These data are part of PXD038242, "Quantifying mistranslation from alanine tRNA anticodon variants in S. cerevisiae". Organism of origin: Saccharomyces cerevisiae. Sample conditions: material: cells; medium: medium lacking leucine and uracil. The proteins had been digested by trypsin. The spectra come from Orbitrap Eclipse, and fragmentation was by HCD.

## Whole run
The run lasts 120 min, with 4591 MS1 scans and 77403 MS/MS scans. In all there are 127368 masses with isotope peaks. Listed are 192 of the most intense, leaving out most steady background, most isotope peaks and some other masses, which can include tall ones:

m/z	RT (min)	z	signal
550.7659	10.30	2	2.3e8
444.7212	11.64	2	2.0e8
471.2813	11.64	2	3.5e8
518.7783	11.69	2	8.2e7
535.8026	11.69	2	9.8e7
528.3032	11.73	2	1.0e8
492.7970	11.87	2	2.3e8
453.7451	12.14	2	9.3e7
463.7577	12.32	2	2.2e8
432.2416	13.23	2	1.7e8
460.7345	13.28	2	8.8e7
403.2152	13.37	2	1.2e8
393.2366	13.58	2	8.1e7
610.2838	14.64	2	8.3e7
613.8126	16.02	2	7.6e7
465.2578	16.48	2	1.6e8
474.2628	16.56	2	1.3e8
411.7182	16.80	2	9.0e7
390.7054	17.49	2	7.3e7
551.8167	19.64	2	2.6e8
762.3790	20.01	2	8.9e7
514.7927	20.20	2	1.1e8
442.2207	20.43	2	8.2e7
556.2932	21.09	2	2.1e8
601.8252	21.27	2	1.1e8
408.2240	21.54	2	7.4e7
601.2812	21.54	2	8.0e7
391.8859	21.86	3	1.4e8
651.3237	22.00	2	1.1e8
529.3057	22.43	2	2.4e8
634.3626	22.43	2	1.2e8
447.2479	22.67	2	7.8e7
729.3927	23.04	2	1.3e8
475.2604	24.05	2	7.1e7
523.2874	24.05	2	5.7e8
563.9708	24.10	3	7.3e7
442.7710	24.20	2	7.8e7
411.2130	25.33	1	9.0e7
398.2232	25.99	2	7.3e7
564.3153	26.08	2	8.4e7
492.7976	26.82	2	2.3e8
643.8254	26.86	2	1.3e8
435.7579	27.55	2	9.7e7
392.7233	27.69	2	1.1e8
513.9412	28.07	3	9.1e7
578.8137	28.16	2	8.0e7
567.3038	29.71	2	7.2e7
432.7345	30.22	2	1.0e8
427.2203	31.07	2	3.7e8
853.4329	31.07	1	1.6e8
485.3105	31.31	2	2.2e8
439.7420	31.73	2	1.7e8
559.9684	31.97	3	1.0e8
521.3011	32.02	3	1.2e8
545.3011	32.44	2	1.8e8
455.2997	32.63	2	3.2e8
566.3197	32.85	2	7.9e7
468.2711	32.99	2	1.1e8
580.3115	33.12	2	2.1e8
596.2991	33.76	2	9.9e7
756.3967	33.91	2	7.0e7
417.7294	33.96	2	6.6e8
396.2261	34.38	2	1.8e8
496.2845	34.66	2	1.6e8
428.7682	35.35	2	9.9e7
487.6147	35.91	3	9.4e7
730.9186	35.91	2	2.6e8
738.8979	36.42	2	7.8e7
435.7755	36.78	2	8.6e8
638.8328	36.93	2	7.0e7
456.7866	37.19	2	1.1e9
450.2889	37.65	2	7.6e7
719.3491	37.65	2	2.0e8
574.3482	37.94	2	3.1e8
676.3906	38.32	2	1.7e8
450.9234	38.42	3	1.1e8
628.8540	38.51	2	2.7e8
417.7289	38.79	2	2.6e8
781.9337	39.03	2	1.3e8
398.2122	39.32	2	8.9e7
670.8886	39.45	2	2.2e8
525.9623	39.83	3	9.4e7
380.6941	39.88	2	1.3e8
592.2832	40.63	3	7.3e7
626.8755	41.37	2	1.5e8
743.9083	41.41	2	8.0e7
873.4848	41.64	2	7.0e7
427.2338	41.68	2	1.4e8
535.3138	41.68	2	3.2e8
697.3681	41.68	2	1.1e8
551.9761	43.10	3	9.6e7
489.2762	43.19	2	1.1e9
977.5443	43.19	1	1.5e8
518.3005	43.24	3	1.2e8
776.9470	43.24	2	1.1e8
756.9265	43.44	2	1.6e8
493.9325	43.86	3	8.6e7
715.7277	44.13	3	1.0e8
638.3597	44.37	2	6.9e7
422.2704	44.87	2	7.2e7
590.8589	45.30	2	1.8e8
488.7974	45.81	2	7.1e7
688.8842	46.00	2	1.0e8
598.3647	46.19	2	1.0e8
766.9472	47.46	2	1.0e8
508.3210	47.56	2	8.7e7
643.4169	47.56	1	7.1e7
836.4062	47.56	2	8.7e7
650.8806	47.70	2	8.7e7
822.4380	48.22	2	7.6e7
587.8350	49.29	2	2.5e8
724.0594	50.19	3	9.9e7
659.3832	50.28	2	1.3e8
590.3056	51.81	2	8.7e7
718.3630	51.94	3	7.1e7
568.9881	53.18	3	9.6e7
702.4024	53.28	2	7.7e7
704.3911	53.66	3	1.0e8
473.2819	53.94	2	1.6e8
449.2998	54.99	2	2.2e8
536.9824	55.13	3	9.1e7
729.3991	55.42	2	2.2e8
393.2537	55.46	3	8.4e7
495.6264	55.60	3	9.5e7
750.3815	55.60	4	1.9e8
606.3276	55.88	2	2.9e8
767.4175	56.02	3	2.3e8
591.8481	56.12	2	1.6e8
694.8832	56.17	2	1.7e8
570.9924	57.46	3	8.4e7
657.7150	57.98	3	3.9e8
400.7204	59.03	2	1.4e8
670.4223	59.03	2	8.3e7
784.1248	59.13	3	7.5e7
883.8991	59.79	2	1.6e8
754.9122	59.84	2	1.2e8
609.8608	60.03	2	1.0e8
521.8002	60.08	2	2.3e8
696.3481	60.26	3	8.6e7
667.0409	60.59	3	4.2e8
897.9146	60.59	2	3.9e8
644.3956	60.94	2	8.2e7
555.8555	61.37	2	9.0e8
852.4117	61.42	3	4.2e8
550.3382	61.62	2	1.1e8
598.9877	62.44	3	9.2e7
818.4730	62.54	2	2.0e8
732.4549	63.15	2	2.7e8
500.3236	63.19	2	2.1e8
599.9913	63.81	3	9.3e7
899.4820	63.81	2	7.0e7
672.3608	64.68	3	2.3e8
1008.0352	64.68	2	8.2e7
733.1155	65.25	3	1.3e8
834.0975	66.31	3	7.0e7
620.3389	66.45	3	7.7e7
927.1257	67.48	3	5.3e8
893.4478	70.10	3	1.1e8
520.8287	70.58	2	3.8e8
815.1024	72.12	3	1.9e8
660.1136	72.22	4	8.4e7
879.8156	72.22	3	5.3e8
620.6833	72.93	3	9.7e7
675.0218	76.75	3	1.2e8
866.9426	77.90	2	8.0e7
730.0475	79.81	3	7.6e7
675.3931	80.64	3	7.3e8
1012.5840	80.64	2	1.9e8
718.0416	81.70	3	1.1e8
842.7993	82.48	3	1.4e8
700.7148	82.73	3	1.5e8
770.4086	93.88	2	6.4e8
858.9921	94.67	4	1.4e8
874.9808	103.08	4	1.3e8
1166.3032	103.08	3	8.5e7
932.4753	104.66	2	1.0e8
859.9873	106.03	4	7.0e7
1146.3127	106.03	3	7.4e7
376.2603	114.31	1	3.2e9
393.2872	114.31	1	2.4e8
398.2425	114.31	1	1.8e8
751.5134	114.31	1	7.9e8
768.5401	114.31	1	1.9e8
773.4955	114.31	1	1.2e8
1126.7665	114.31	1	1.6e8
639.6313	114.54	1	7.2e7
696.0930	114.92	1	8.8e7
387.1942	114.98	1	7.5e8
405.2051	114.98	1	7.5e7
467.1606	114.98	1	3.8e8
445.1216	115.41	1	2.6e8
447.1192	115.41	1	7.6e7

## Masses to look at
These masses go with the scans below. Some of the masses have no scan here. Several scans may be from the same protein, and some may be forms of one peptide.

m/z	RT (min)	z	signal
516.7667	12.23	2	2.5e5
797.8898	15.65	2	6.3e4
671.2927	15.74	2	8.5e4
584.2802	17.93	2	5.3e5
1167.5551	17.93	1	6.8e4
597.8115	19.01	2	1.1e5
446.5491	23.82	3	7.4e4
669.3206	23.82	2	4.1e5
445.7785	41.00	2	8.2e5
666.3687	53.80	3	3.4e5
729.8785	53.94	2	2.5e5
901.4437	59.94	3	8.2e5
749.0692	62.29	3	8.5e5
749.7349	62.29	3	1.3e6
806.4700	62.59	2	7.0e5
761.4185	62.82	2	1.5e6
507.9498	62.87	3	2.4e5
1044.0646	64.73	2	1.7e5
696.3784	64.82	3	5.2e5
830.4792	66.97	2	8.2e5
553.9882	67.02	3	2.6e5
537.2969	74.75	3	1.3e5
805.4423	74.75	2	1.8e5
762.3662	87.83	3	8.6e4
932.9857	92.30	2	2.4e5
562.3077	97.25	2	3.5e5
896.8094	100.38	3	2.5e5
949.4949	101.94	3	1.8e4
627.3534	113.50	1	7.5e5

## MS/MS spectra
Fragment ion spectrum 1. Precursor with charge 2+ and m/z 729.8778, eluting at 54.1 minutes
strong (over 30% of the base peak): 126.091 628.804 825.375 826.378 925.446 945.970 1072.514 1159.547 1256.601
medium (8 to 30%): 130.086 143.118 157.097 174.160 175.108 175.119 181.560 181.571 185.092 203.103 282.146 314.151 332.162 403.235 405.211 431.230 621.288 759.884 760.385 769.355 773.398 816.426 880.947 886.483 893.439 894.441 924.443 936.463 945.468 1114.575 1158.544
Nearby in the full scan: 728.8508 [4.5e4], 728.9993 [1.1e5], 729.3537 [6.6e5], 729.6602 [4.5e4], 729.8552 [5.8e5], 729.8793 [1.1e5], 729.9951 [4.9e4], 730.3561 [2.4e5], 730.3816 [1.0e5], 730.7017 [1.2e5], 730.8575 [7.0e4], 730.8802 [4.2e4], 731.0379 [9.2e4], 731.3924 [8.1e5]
Ions assigned: 126.091 imm K(ac)-NH3 | 143.118 a2 | 175.119 y1 | 773.398 y6 | 886.483 y7 | 1114.575 y9
Best match: GISSPMLMEAPK(ac)R, 0.90

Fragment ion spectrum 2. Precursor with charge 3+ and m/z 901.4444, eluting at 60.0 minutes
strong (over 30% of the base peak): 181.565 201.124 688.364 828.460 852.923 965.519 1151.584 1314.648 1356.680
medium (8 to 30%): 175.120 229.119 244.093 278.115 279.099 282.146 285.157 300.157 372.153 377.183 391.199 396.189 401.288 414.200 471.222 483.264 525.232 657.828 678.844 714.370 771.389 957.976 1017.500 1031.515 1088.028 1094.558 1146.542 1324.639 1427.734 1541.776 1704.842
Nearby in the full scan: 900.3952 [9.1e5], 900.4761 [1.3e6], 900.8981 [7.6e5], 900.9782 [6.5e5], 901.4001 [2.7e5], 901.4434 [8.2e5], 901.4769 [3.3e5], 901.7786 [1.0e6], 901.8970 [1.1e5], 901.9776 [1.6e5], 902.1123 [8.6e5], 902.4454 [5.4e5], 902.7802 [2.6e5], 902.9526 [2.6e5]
Ions assigned: 175.120 y1 | 201.124 a2 | 229.119 b2 | 244.093 internal NE | 278.115 internal YN | 282.146 internal EK(ac)-H2O | 285.157 internal K(ac)N | 300.157 internal EK(ac) | 372.153 internal NEQ | 377.183 internal VYN | 391.199 internal QVY | 396.189 internal EK(ac)N-H2O | 401.288 y3 | 414.200 internal EK(ac)N | 471.222 internal NEQV | 483.264 y8++ | 657.828 y11++ | 714.370 y12++ | 771.389 y13++ | 828.460 y7 | 852.923 y14++ | 957.976 y16-NH3++ | 965.519 y8 | 1088.028 y18++ | 1094.558 y9 | 1151.584 y10 | 1314.648 y11 | 1427.734 y12 | 1541.776 y13 | 1704.842 y14
Best match: DIEK(ac)NEQVYNIYGEHPNSELLR, 0.99

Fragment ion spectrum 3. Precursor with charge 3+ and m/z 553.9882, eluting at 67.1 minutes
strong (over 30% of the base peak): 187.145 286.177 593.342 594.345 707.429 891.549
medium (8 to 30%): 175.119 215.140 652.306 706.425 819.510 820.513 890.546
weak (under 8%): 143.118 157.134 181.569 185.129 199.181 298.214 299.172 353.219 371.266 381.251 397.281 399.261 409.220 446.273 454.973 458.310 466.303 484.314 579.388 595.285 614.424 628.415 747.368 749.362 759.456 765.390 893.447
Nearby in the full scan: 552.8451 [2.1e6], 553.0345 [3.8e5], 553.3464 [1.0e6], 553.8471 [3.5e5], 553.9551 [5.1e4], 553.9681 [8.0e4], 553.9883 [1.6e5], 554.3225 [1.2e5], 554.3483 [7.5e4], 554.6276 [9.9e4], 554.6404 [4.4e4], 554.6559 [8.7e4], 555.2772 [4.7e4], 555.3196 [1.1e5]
Ions assigned: 143.118 imm K(ac) | 175.119 y1 | 199.181 a2 | 397.281 b3 | 409.220 y3 | 466.303 b4-H2O | 484.314 b4 | 579.388 b5-H2O | 595.285 y5 | 652.306 y6 | 765.390 y7 | 893.447 y8
Best match: IIK(ac)SIK(ac)QIGGEFSR, 0.30; or (ac)-IIKSIK(ac)QIGGEFSR, 0.05
These differ only in where the modification sits.

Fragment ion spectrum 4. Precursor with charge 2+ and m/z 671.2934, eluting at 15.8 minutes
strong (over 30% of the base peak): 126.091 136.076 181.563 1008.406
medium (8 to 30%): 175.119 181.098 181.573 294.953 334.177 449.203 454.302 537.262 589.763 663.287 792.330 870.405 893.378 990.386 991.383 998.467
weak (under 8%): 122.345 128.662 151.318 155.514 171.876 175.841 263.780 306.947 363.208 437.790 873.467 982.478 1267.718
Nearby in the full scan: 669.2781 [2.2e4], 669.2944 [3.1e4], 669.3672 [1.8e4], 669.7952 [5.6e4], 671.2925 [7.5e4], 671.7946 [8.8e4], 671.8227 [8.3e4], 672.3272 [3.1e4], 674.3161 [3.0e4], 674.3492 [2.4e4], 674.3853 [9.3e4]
Ions assigned: 126.091 imm K(ac)-NH3 | 136.076 imm Y | 175.119 y1 | 334.177 b2 | 449.203 b3 | 589.763 y9++ | 663.287 y5 | 792.330 y6 | 893.378 y7 | 990.386 y8-H2O | 991.383 y8-NH3 | 1008.406 y8
Best match: YK(ac)DTENDC(cam)VR, 0.98

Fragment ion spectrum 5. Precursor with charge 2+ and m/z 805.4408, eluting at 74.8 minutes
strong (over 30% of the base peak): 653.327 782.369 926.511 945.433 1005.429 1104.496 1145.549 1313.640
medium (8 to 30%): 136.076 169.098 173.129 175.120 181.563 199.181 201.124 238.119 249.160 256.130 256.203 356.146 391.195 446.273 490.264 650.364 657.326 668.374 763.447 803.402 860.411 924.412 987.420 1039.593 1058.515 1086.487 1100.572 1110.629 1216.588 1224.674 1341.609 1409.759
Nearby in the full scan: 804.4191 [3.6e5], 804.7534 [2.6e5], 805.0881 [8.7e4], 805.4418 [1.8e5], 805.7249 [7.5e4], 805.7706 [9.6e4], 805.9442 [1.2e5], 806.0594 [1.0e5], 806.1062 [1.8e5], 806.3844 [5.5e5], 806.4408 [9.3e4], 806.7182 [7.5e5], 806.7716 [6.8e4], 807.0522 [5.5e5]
Ions assigned: 136.076 imm Y | 173.129 a2 | 175.120 y1 | 201.124 b2 | 650.364 y5 | 763.447 y6 | 926.511 y7 | 1039.593 y8 | 1100.572 b12-H2O | 1110.629 y9 | 1224.674 y10 | 1409.759 y13
Best match: SLGGANALYIASK(ac)FR, 0.99

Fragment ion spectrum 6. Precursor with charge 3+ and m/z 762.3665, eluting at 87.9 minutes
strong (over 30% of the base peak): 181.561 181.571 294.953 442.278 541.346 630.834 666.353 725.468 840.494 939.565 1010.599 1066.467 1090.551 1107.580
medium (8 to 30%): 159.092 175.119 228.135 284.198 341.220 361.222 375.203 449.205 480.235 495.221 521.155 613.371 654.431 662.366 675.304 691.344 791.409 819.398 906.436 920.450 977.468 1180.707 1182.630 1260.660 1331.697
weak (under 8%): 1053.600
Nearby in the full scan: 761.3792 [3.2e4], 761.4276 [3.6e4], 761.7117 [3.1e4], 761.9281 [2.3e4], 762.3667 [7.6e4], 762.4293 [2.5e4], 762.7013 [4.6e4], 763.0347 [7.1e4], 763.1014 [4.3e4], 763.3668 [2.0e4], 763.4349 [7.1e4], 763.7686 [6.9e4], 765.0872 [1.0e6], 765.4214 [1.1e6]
Ions assigned: 159.092 imm W | 175.119 y1 | 228.135 b2 | 361.222 y3 | 375.203 b3 | 662.366 y5 | 675.304 y10++ | 791.409 y6 | 906.436 y7 | 1066.467 y8
Best match: LNFLK(ac)YDPWC(cam)DEMK(ac)SVR, 0.85

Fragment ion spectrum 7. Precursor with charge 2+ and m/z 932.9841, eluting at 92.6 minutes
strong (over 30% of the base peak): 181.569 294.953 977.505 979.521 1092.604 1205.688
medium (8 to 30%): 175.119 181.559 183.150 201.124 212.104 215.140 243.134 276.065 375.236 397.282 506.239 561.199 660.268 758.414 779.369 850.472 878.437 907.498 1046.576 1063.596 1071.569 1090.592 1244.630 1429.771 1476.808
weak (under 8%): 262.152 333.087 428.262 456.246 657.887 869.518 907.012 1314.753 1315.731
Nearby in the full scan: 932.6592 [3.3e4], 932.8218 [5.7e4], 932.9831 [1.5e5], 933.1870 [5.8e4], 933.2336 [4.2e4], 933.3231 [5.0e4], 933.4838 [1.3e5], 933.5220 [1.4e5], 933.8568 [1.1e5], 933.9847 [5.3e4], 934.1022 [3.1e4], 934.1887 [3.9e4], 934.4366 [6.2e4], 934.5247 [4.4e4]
Ions assigned: 175.119 y1 | 201.124 a2 | 333.087 internal C(cam)DG | 375.236 y3 | 561.199 b5 | 660.268 b6 | 850.472 y7 | 979.521 y8 | 1092.604 y9 | 1205.688 y10 | 1476.808 y13
Best match: DLC(cam)DGVILENTFLSIR, 0.99

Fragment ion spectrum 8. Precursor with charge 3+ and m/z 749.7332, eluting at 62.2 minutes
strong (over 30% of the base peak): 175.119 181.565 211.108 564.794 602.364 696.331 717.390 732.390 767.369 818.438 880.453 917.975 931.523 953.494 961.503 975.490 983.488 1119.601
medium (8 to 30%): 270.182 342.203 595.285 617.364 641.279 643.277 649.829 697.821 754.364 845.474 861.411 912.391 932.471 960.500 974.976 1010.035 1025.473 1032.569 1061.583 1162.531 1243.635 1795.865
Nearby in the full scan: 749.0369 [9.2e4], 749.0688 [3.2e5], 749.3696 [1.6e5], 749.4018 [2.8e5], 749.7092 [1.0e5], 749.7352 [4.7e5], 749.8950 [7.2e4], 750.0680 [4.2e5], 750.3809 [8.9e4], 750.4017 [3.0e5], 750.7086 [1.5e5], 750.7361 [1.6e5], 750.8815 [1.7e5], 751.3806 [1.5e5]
Ions assigned: 175.119 y1 | 270.182 b3 | 617.364 y5 | 845.474 y7 | 932.471 y16++ | 960.500 y8 | 961.503 y8 isotope
Best match: GVILPHDTK(ac)GPQ(deam)DIDLDTIR picked at isotope +1, 0.85

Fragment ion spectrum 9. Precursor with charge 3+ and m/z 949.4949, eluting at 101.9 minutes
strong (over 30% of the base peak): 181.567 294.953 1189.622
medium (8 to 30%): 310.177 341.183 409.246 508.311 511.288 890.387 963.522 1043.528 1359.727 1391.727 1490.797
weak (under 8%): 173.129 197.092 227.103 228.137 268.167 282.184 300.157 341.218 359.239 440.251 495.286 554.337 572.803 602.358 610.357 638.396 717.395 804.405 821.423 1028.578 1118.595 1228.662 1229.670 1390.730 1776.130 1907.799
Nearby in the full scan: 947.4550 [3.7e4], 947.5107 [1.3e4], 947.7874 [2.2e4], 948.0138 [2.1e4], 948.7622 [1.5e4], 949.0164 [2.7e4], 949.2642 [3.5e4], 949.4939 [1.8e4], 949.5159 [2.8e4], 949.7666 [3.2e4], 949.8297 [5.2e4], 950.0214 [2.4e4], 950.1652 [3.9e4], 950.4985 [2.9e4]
Ions assigned: none made
Best match: no confident match

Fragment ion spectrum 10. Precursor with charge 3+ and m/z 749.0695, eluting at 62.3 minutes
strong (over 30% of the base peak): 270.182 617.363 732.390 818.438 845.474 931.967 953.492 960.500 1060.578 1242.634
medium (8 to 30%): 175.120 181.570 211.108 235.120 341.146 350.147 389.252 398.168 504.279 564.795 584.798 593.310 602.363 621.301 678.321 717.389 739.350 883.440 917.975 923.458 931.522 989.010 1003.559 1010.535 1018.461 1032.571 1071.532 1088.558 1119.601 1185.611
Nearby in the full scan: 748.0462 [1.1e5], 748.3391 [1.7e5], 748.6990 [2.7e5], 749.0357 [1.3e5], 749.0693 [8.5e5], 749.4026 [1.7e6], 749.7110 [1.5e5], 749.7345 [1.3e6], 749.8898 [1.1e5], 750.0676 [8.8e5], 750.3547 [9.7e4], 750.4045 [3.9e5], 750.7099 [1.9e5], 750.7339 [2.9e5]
Ions assigned: 175.120 y1 | 235.120 internal PH | 270.182 b3 | 341.146 internal PQD | 350.147 internal PHD | 389.252 y3 | 398.168 internal GPQD | 504.279 y4 | 584.798 y10-NH3++ | 593.310 y10++ | 617.363 y5 | 621.301 internal PHDTK(ac) | 678.321 internal PHDTK(ac)G | 845.474 y7 | 883.440 y15++ | 923.458 y16-NH3++ | 931.967 y16++ | 960.500 y8 | 1003.559 b9 | 1060.578 b10 | 1071.532 y9-NH3 | 1088.558 y9 | 1185.611 y10 | 1242.634 y11
Best match: GVILPHDTK(ac)GPQDIDLDTIR, 0.99

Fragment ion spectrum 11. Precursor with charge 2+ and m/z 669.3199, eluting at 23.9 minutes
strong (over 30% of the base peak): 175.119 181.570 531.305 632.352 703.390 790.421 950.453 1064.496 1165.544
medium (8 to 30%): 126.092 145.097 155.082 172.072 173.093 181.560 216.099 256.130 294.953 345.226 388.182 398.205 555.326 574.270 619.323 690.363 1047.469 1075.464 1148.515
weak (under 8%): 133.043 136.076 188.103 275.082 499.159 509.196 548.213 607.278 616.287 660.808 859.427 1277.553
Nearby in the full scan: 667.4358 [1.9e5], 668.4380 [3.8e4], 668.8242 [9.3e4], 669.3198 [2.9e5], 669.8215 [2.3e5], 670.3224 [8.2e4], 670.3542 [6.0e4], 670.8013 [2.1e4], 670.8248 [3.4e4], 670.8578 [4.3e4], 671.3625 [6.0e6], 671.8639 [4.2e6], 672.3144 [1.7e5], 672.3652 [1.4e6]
Ions assigned: 126.092 imm K(ac)-NH3 | 133.043 imm C(cam) | 145.097 a2 | 155.082 b2-H2O | 173.093 b2 | 175.119 y1 | 188.103 internal TN-CO | 216.099 internal TN | 256.130 b3-H2O | 275.082 internal NC(cam) | 345.226 y2 | 388.182 b4 | 531.305 y3 | 548.213 b5 | 574.270 y9-H2O++ | 632.352 y4 | 660.808 prec-NH3++ | 703.390 y5 | 790.421 y6 | 950.453 y7 | 1047.469 y8-NH3 | 1064.496 y8 | 1148.515 y9-NH3 | 1165.544 y9
Best match: ATTNC(cam)SATWK(ac)R, 0.99

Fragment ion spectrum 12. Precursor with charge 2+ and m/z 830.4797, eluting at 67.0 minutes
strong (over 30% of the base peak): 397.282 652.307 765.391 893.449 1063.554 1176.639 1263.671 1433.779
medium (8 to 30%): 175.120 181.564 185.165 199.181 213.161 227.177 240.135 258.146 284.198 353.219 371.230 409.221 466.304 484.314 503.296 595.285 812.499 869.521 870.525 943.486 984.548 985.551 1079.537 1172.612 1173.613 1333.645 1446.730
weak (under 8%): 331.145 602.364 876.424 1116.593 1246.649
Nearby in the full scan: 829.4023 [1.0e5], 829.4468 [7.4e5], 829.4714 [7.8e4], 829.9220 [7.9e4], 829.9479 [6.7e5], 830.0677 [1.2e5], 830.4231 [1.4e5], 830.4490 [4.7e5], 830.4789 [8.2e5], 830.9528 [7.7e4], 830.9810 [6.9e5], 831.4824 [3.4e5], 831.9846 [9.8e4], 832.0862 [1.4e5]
Ions assigned: 175.120 y1 | 199.181 a2 | 227.177 b2 | 240.135 internal K(ac)S-H2O | 258.146 internal K(ac)S | 284.198 internal IK(ac) | 353.219 internal IK(ac)S-H2O | 371.230 internal IK(ac)S | 397.282 b3 | 409.221 y3 | 466.304 b4-H2O | 484.314 b4 | 595.285 y5 | 652.307 y6 | 765.391 y7 | 876.424 y8-NH3 | 893.449 y8 | 1063.554 y9 | 1176.639 y10 | 1246.649 y11-NH3 | 1263.671 y11 | 1433.779 y12
Best match: IIK(ac)SIK(ac)QIGGEFSR, 0.90

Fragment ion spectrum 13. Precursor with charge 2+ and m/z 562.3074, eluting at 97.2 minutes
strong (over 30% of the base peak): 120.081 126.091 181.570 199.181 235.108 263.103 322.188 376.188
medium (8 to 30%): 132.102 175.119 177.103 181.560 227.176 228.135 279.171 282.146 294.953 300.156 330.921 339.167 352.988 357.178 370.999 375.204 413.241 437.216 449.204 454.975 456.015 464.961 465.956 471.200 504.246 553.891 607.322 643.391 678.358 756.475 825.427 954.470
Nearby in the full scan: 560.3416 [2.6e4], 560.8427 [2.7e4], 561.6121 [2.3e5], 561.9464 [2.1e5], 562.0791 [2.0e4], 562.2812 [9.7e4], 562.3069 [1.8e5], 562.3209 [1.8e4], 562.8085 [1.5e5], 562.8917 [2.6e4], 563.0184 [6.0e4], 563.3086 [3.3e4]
Ions assigned: 120.081 imm F | 126.091 imm K(ac)-NH3 | 132.102 y1 | 235.108 a2 | 263.103 b2 | 279.171 y2 | 339.167 internal EK(ac)G-H2O | 357.178 internal EK(ac)G | 375.204 internal K(ac)GF | 376.188 b3 | 413.241 internal IEK(ac) | 504.246 internal EK(ac)GF
Best match: DFLIEK(ac)GFI, 0.55

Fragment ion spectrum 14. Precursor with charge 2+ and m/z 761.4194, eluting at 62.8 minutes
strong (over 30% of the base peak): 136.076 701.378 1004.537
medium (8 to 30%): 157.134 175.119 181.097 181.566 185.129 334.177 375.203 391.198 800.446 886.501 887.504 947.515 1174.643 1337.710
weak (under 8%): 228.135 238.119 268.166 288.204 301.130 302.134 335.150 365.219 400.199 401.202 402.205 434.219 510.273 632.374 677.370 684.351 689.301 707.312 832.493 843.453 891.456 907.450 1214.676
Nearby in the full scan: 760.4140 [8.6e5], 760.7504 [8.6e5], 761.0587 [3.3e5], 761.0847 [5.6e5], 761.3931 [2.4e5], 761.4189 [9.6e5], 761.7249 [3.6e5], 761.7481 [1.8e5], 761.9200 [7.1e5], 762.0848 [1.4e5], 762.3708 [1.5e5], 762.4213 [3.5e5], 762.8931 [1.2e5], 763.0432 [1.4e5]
Ions assigned: 136.076 imm Y | 157.134 a2 | 175.119 y1 | 185.129 b2 | 228.135 internal K(ac)G | 268.166 internal PK(ac) | 334.177 internal YK(ac) | 335.150 y2 | 375.203 internal K(ac)GF | 391.198 internal YK(ac)G | 434.219 y3 | 684.351 y5-NH3 | 701.378 y5 | 800.446 y6 | 947.515 y7 | 1004.537 y8 | 1174.643 y9 | 1337.710 y10
Best match: ALYK(ac)GFVPK(ac)VC(cam)R, 0.90

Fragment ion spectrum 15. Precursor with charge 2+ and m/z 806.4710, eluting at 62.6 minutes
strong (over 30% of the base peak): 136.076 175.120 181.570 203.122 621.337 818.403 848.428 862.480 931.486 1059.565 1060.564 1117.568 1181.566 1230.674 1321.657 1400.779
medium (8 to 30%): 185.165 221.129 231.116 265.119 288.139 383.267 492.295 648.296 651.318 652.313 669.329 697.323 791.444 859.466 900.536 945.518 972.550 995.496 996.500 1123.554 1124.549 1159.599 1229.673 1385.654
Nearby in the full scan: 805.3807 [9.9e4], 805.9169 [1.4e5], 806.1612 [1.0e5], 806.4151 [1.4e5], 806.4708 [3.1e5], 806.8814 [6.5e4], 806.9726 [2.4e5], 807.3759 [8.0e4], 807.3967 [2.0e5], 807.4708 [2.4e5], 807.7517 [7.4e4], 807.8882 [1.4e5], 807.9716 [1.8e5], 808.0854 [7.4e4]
Ions assigned: none made
Best match: none found

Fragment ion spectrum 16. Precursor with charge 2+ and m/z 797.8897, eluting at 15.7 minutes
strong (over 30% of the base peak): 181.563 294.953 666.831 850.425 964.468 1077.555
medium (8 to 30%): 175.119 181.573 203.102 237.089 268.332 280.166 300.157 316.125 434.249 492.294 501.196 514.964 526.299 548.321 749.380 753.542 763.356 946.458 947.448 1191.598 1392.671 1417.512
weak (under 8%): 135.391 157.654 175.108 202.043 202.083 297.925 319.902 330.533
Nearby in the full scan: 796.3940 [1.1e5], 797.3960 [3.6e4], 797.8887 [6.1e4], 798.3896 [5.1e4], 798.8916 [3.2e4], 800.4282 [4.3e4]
Ions assigned: 175.108 a2 | 175.119 y1 | 202.083 internal SN | 203.102 b2 | 316.125 internal SNN | 501.196 b5-NH3 | 749.380 y6 | 850.425 y7 | 946.458 y8-H2O | 947.448 y8-NH3 | 964.468 y8 | 1077.555 y9 | 1191.598 y10 | 1392.671 y12
Best match: TTSNNINTSTK(ac)TDR, 0.99

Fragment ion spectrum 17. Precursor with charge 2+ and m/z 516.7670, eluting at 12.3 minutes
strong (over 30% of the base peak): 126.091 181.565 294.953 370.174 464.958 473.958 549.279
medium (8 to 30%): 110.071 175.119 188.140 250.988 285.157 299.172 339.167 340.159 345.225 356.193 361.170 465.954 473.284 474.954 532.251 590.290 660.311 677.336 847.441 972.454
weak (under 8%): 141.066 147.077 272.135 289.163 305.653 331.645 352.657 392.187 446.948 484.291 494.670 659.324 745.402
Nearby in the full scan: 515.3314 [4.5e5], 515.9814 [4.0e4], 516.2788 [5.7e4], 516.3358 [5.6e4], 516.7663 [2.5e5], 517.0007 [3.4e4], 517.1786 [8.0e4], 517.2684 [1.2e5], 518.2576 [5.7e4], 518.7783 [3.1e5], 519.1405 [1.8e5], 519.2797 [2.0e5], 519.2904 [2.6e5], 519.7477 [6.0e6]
Ions assigned: 126.091 imm K(ac)-NH3 | 175.119 y1 | 272.135 y2-NH3 | 289.163 y2 | 356.193 b3 | 532.251 y4-NH3 | 549.279 y4 | 660.311 y5-NH3 | 677.336 y5 | 847.441 y6
Best match: ANK(ac)QPYNR, 0.99

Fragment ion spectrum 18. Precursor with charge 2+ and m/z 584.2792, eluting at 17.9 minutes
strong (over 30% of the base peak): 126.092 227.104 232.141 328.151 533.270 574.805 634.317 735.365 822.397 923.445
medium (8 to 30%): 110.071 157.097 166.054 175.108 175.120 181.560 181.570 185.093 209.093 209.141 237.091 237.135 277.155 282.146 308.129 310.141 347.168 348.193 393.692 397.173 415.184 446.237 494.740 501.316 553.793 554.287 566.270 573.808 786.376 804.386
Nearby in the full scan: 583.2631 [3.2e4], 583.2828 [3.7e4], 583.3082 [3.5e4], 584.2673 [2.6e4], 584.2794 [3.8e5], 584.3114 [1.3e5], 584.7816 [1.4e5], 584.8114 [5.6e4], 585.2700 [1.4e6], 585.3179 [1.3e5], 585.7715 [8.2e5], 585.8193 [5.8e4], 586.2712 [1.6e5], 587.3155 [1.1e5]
Ions assigned: 175.120 y1 | 227.104 b2-H2O | 232.141 y2 | 328.151 b3-H2O | 347.168 y3 | 415.184 b4-H2O | 446.237 y4 | 533.270 y5 | 634.317 y6 | 735.365 y7 | 804.386 y8-H2O | 822.397 y8 | 923.445 y9
Best match: (ac)-TTTSTTSVDGR, 0.99

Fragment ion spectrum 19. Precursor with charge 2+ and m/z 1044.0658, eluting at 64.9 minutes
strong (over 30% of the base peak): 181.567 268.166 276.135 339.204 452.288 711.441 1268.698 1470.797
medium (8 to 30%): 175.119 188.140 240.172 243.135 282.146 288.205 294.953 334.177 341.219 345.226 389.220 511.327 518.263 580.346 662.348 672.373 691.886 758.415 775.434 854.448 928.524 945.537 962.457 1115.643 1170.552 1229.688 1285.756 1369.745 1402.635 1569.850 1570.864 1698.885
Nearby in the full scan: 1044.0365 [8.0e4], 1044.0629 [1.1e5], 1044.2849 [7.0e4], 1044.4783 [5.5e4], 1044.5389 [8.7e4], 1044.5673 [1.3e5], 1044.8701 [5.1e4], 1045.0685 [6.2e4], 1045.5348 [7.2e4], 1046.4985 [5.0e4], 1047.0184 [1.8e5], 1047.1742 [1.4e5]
Ions assigned: 175.119 y1 | 276.135 b2 | 389.220 b3 | 518.263 b4 | 758.415 y6 | 928.524 y8 | 1268.698 y12 | 1369.745 y13 | 1470.797 y14 | 1569.850 y15 | 1570.864 y15 isotope
Best match: FQLEVTTPTAAAVGK(ac)QVER, 0.99

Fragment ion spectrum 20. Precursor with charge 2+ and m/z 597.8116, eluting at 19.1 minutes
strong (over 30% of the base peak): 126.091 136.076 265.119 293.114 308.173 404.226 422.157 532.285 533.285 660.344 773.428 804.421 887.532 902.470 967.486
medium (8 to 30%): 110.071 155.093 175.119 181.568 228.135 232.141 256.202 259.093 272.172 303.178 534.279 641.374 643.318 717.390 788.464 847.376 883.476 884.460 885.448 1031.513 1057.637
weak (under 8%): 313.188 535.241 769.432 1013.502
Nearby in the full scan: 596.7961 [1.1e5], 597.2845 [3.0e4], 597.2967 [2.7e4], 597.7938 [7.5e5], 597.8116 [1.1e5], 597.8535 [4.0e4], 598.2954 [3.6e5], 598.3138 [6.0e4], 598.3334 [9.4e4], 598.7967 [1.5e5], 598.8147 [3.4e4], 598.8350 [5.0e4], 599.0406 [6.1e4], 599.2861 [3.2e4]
Ions assigned: 126.091 imm K(ac)-NH3 | 136.076 imm Y | 175.119 y1 | 228.135 b2 | 717.390 y6 | 804.421 y7 | 967.486 y8
Best match: GK(ac)YSSGK(ac)VER, 0.35

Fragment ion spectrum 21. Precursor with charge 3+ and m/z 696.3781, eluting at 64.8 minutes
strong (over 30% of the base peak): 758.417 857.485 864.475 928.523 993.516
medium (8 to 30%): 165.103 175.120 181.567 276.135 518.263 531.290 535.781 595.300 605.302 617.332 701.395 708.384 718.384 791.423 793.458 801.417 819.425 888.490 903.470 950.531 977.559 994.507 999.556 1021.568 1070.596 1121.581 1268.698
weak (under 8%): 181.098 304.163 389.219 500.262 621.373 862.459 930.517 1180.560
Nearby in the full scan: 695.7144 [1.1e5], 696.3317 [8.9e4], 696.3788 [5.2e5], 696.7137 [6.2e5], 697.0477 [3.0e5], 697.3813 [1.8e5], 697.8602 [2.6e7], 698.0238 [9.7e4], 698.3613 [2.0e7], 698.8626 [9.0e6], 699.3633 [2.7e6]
The same neutral mass as scan 19, at another charge and at about the same time. Recurring here: scan 19's b2, b3, b4, y1, y6, y8 and y12.
Ions assigned: 175.120 y1 | 276.135 b2 | 304.163 y2 | 389.219 b3 | 518.263 b4 | 531.290 y4 | 617.332 b5 | 701.395 y5 | 718.384 b6 | 758.417 y6 | 801.417 b7-H2O | 819.425 b7 | 857.485 y7 | 928.523 y8 | 999.556 y9 | 1070.596 y10 | 1268.698 y12
Best match: FQLEVTTPTAAAVGK(ac)QVER, 0.99

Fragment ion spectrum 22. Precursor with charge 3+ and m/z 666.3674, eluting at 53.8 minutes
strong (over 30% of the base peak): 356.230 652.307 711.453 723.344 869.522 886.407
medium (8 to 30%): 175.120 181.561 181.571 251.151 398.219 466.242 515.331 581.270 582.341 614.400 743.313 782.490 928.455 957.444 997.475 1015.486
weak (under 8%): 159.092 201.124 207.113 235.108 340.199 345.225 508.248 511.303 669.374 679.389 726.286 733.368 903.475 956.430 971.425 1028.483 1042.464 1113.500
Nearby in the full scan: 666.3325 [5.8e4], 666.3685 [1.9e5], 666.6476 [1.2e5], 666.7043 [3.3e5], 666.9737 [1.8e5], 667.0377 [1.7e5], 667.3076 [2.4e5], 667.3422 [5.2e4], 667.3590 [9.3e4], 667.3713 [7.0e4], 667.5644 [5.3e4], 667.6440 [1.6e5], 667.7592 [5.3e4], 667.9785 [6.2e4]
Ions assigned: 175.120 y1 | 201.124 internal SI | 251.151 b2 | 345.225 y2 | 356.230 y5++ | 398.219 b3 | 508.248 b10++ | 511.303 b4 | 515.331 y3 | 582.341 b5 | 614.400 y4 | 669.374 b6 | 711.453 y5 | 782.490 y6 | 869.522 y7 | 903.475 b17-NH3++ | 928.455 b9 | 997.475 b10-H2O | 1015.486 b10
Best match: LHFLASSGDSISAPVK(ac)K(ac)R, 0.90

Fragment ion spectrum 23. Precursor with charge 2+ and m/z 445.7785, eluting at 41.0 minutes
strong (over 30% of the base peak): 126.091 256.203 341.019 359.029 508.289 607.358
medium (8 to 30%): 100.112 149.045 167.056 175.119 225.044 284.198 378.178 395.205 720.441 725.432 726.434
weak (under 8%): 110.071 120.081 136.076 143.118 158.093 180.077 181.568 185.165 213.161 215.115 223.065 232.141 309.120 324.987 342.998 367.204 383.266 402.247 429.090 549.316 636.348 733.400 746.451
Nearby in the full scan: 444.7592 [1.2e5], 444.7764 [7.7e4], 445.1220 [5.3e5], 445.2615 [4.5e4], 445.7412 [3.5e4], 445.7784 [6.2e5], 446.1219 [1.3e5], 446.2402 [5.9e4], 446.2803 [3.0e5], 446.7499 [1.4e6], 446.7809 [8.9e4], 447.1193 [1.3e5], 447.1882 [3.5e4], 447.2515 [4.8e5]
Ions assigned: 126.091 imm K(ac)-NH3 | 136.076 imm Y | 143.118 a1 | 158.093 y1-NH3 | 175.119 y1 | 185.165 internal LV-CO | 213.161 internal LV | 215.115 y2-NH3 | 232.141 y2 | 256.203 a2 | 284.198 b2 | 378.178 y3-NH3 | 383.266 b3 | 395.205 y3 | 508.289 y4 | 607.358 y5 | 720.441 y6
Best match: K(ac)LVLYGR, 0.99

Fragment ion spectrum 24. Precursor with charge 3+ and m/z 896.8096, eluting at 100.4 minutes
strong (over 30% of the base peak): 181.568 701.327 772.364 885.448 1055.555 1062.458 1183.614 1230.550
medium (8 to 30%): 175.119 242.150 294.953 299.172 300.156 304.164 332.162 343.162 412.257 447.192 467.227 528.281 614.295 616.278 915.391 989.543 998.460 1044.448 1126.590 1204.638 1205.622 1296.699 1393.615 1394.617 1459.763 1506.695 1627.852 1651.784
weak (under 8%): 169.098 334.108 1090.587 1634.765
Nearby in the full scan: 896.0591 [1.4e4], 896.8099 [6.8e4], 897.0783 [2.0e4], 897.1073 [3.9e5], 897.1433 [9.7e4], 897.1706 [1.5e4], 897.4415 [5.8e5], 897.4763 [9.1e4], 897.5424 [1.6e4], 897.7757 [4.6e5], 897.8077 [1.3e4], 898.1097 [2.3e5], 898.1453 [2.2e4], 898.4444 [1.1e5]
Ions assigned: 175.119 y1 | 343.162 b3 | 989.543 y8 | 1090.587 y9 | 1204.638 y10 | 1205.622 b24-NH3++
Best match: NDLIAGAIGGTVGTMLNTPFDVVK(ac)SR, 0.60

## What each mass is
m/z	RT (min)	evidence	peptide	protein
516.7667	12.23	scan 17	ANK(ac)QPYNR	PBP4
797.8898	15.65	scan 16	TTSNNINTSTK(ac)TDR	DSF2
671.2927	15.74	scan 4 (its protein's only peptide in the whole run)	YK(ac)DTENDC(cam)VR	CTM1 (rests on one peptide)
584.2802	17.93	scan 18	(ac)-TTTSTTSVDGR	PBP4
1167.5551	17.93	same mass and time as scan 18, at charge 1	(ac)-TTTSTTSVDGR	PBP4
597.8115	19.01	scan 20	GK(ac)YSSGK(ac)VER (only a guess)	DSF2, if the peptide is right
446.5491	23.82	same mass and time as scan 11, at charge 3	ATTNC(cam)SATWK(ac)R	RKM4
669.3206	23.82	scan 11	ATTNC(cam)SATWK(ac)R	RKM4
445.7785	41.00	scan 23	K(ac)LVLYGR	YNL320W
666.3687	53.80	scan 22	LHFLASSGDSISAPVK(ac)K(ac)R	MGR1
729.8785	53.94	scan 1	GISSPMLMEAPK(ac)R	ODC2
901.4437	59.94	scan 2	DIEK(ac)NEQVYNIYGEHPNSELLR	RKM4
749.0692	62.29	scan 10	GVILPHDTK(ac)GPQDIDLDTIR	MGR1
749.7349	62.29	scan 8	GVILPHDTK(ac)GPQ(deam)DIDLDTIR picked at isotope +1	MGR1
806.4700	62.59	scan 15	unknown	-
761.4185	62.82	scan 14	ALYK(ac)GFVPK(ac)VC(cam)R	ODC2
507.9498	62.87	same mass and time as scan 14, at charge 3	ALYK(ac)GFVPK(ac)VC(cam)R	ODC2
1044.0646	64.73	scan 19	FQLEVTTPTAAAVGK(ac)QVER	ODC2
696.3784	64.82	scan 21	FQLEVTTPTAAAVGK(ac)QVER	ODC2
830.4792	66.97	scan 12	IIK(ac)SIK(ac)QIGGEFSR	RKM4
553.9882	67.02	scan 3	IIK(ac)SIK(ac)QIGGEFSR (only a guess)	RKM4, if the peptide is right
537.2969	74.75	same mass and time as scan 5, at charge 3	SLGGANALYIASK(ac)FR	YNL320W
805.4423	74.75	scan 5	SLGGANALYIASK(ac)FR	YNL320W
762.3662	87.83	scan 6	LNFLK(ac)YDPWC(cam)DEMK(ac)SVR	MGR1
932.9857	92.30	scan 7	DLC(cam)DGVILENTFLSIR	YNL320W
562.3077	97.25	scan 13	DFLIEK(ac)GFI (uncertain)	YNL320W, if the peptide is right
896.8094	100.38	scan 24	NDLIAGAIGGTVGTMLNTPFDVVK(ac)SR (uncertain)	ODC2, if the peptide is right
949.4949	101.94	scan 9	unknown	-
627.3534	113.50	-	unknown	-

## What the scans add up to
- Scans 1, 14, 19 and 21: 3 peptides of Mitochondrial 2-oxodicarboxylate carrier 2 (ODC2, Q99297). These scans cover residues 40-58, 81-93 and 270-281 of its 307 residues. Scan 24 may belong here too.
- Scans 2, 11 and 12: 3 peptides of Ribosomal lysine N-methyltransferase 4 (RKM4, Q12504). These scans cover residues 155-168, 253-274 and 394-404 of its 494 residues. Scan 3 may belong here too.
- Scans 5, 7 and 23: 3 peptides of Uncharacterized membrane protein YNL320W (YNL320W, P42840). These scans cover residues 150-187 of its 284 residues. Scan 13 may belong here too.
- Scans 6, 8, 10 and 22: 3 peptides of Mitochondrial inner membrane i-AAA protease supercomplex subunit MGR1 (MGR1, P25573). These scans cover residues 172-188, 321-338 and 346-365 of its 417 residues.
- Scans 17 and 18: 2 peptides of Protein PBP4 (PBP4, Q07362). These scans cover residues 2-12 and 108-115 of its 185 residues.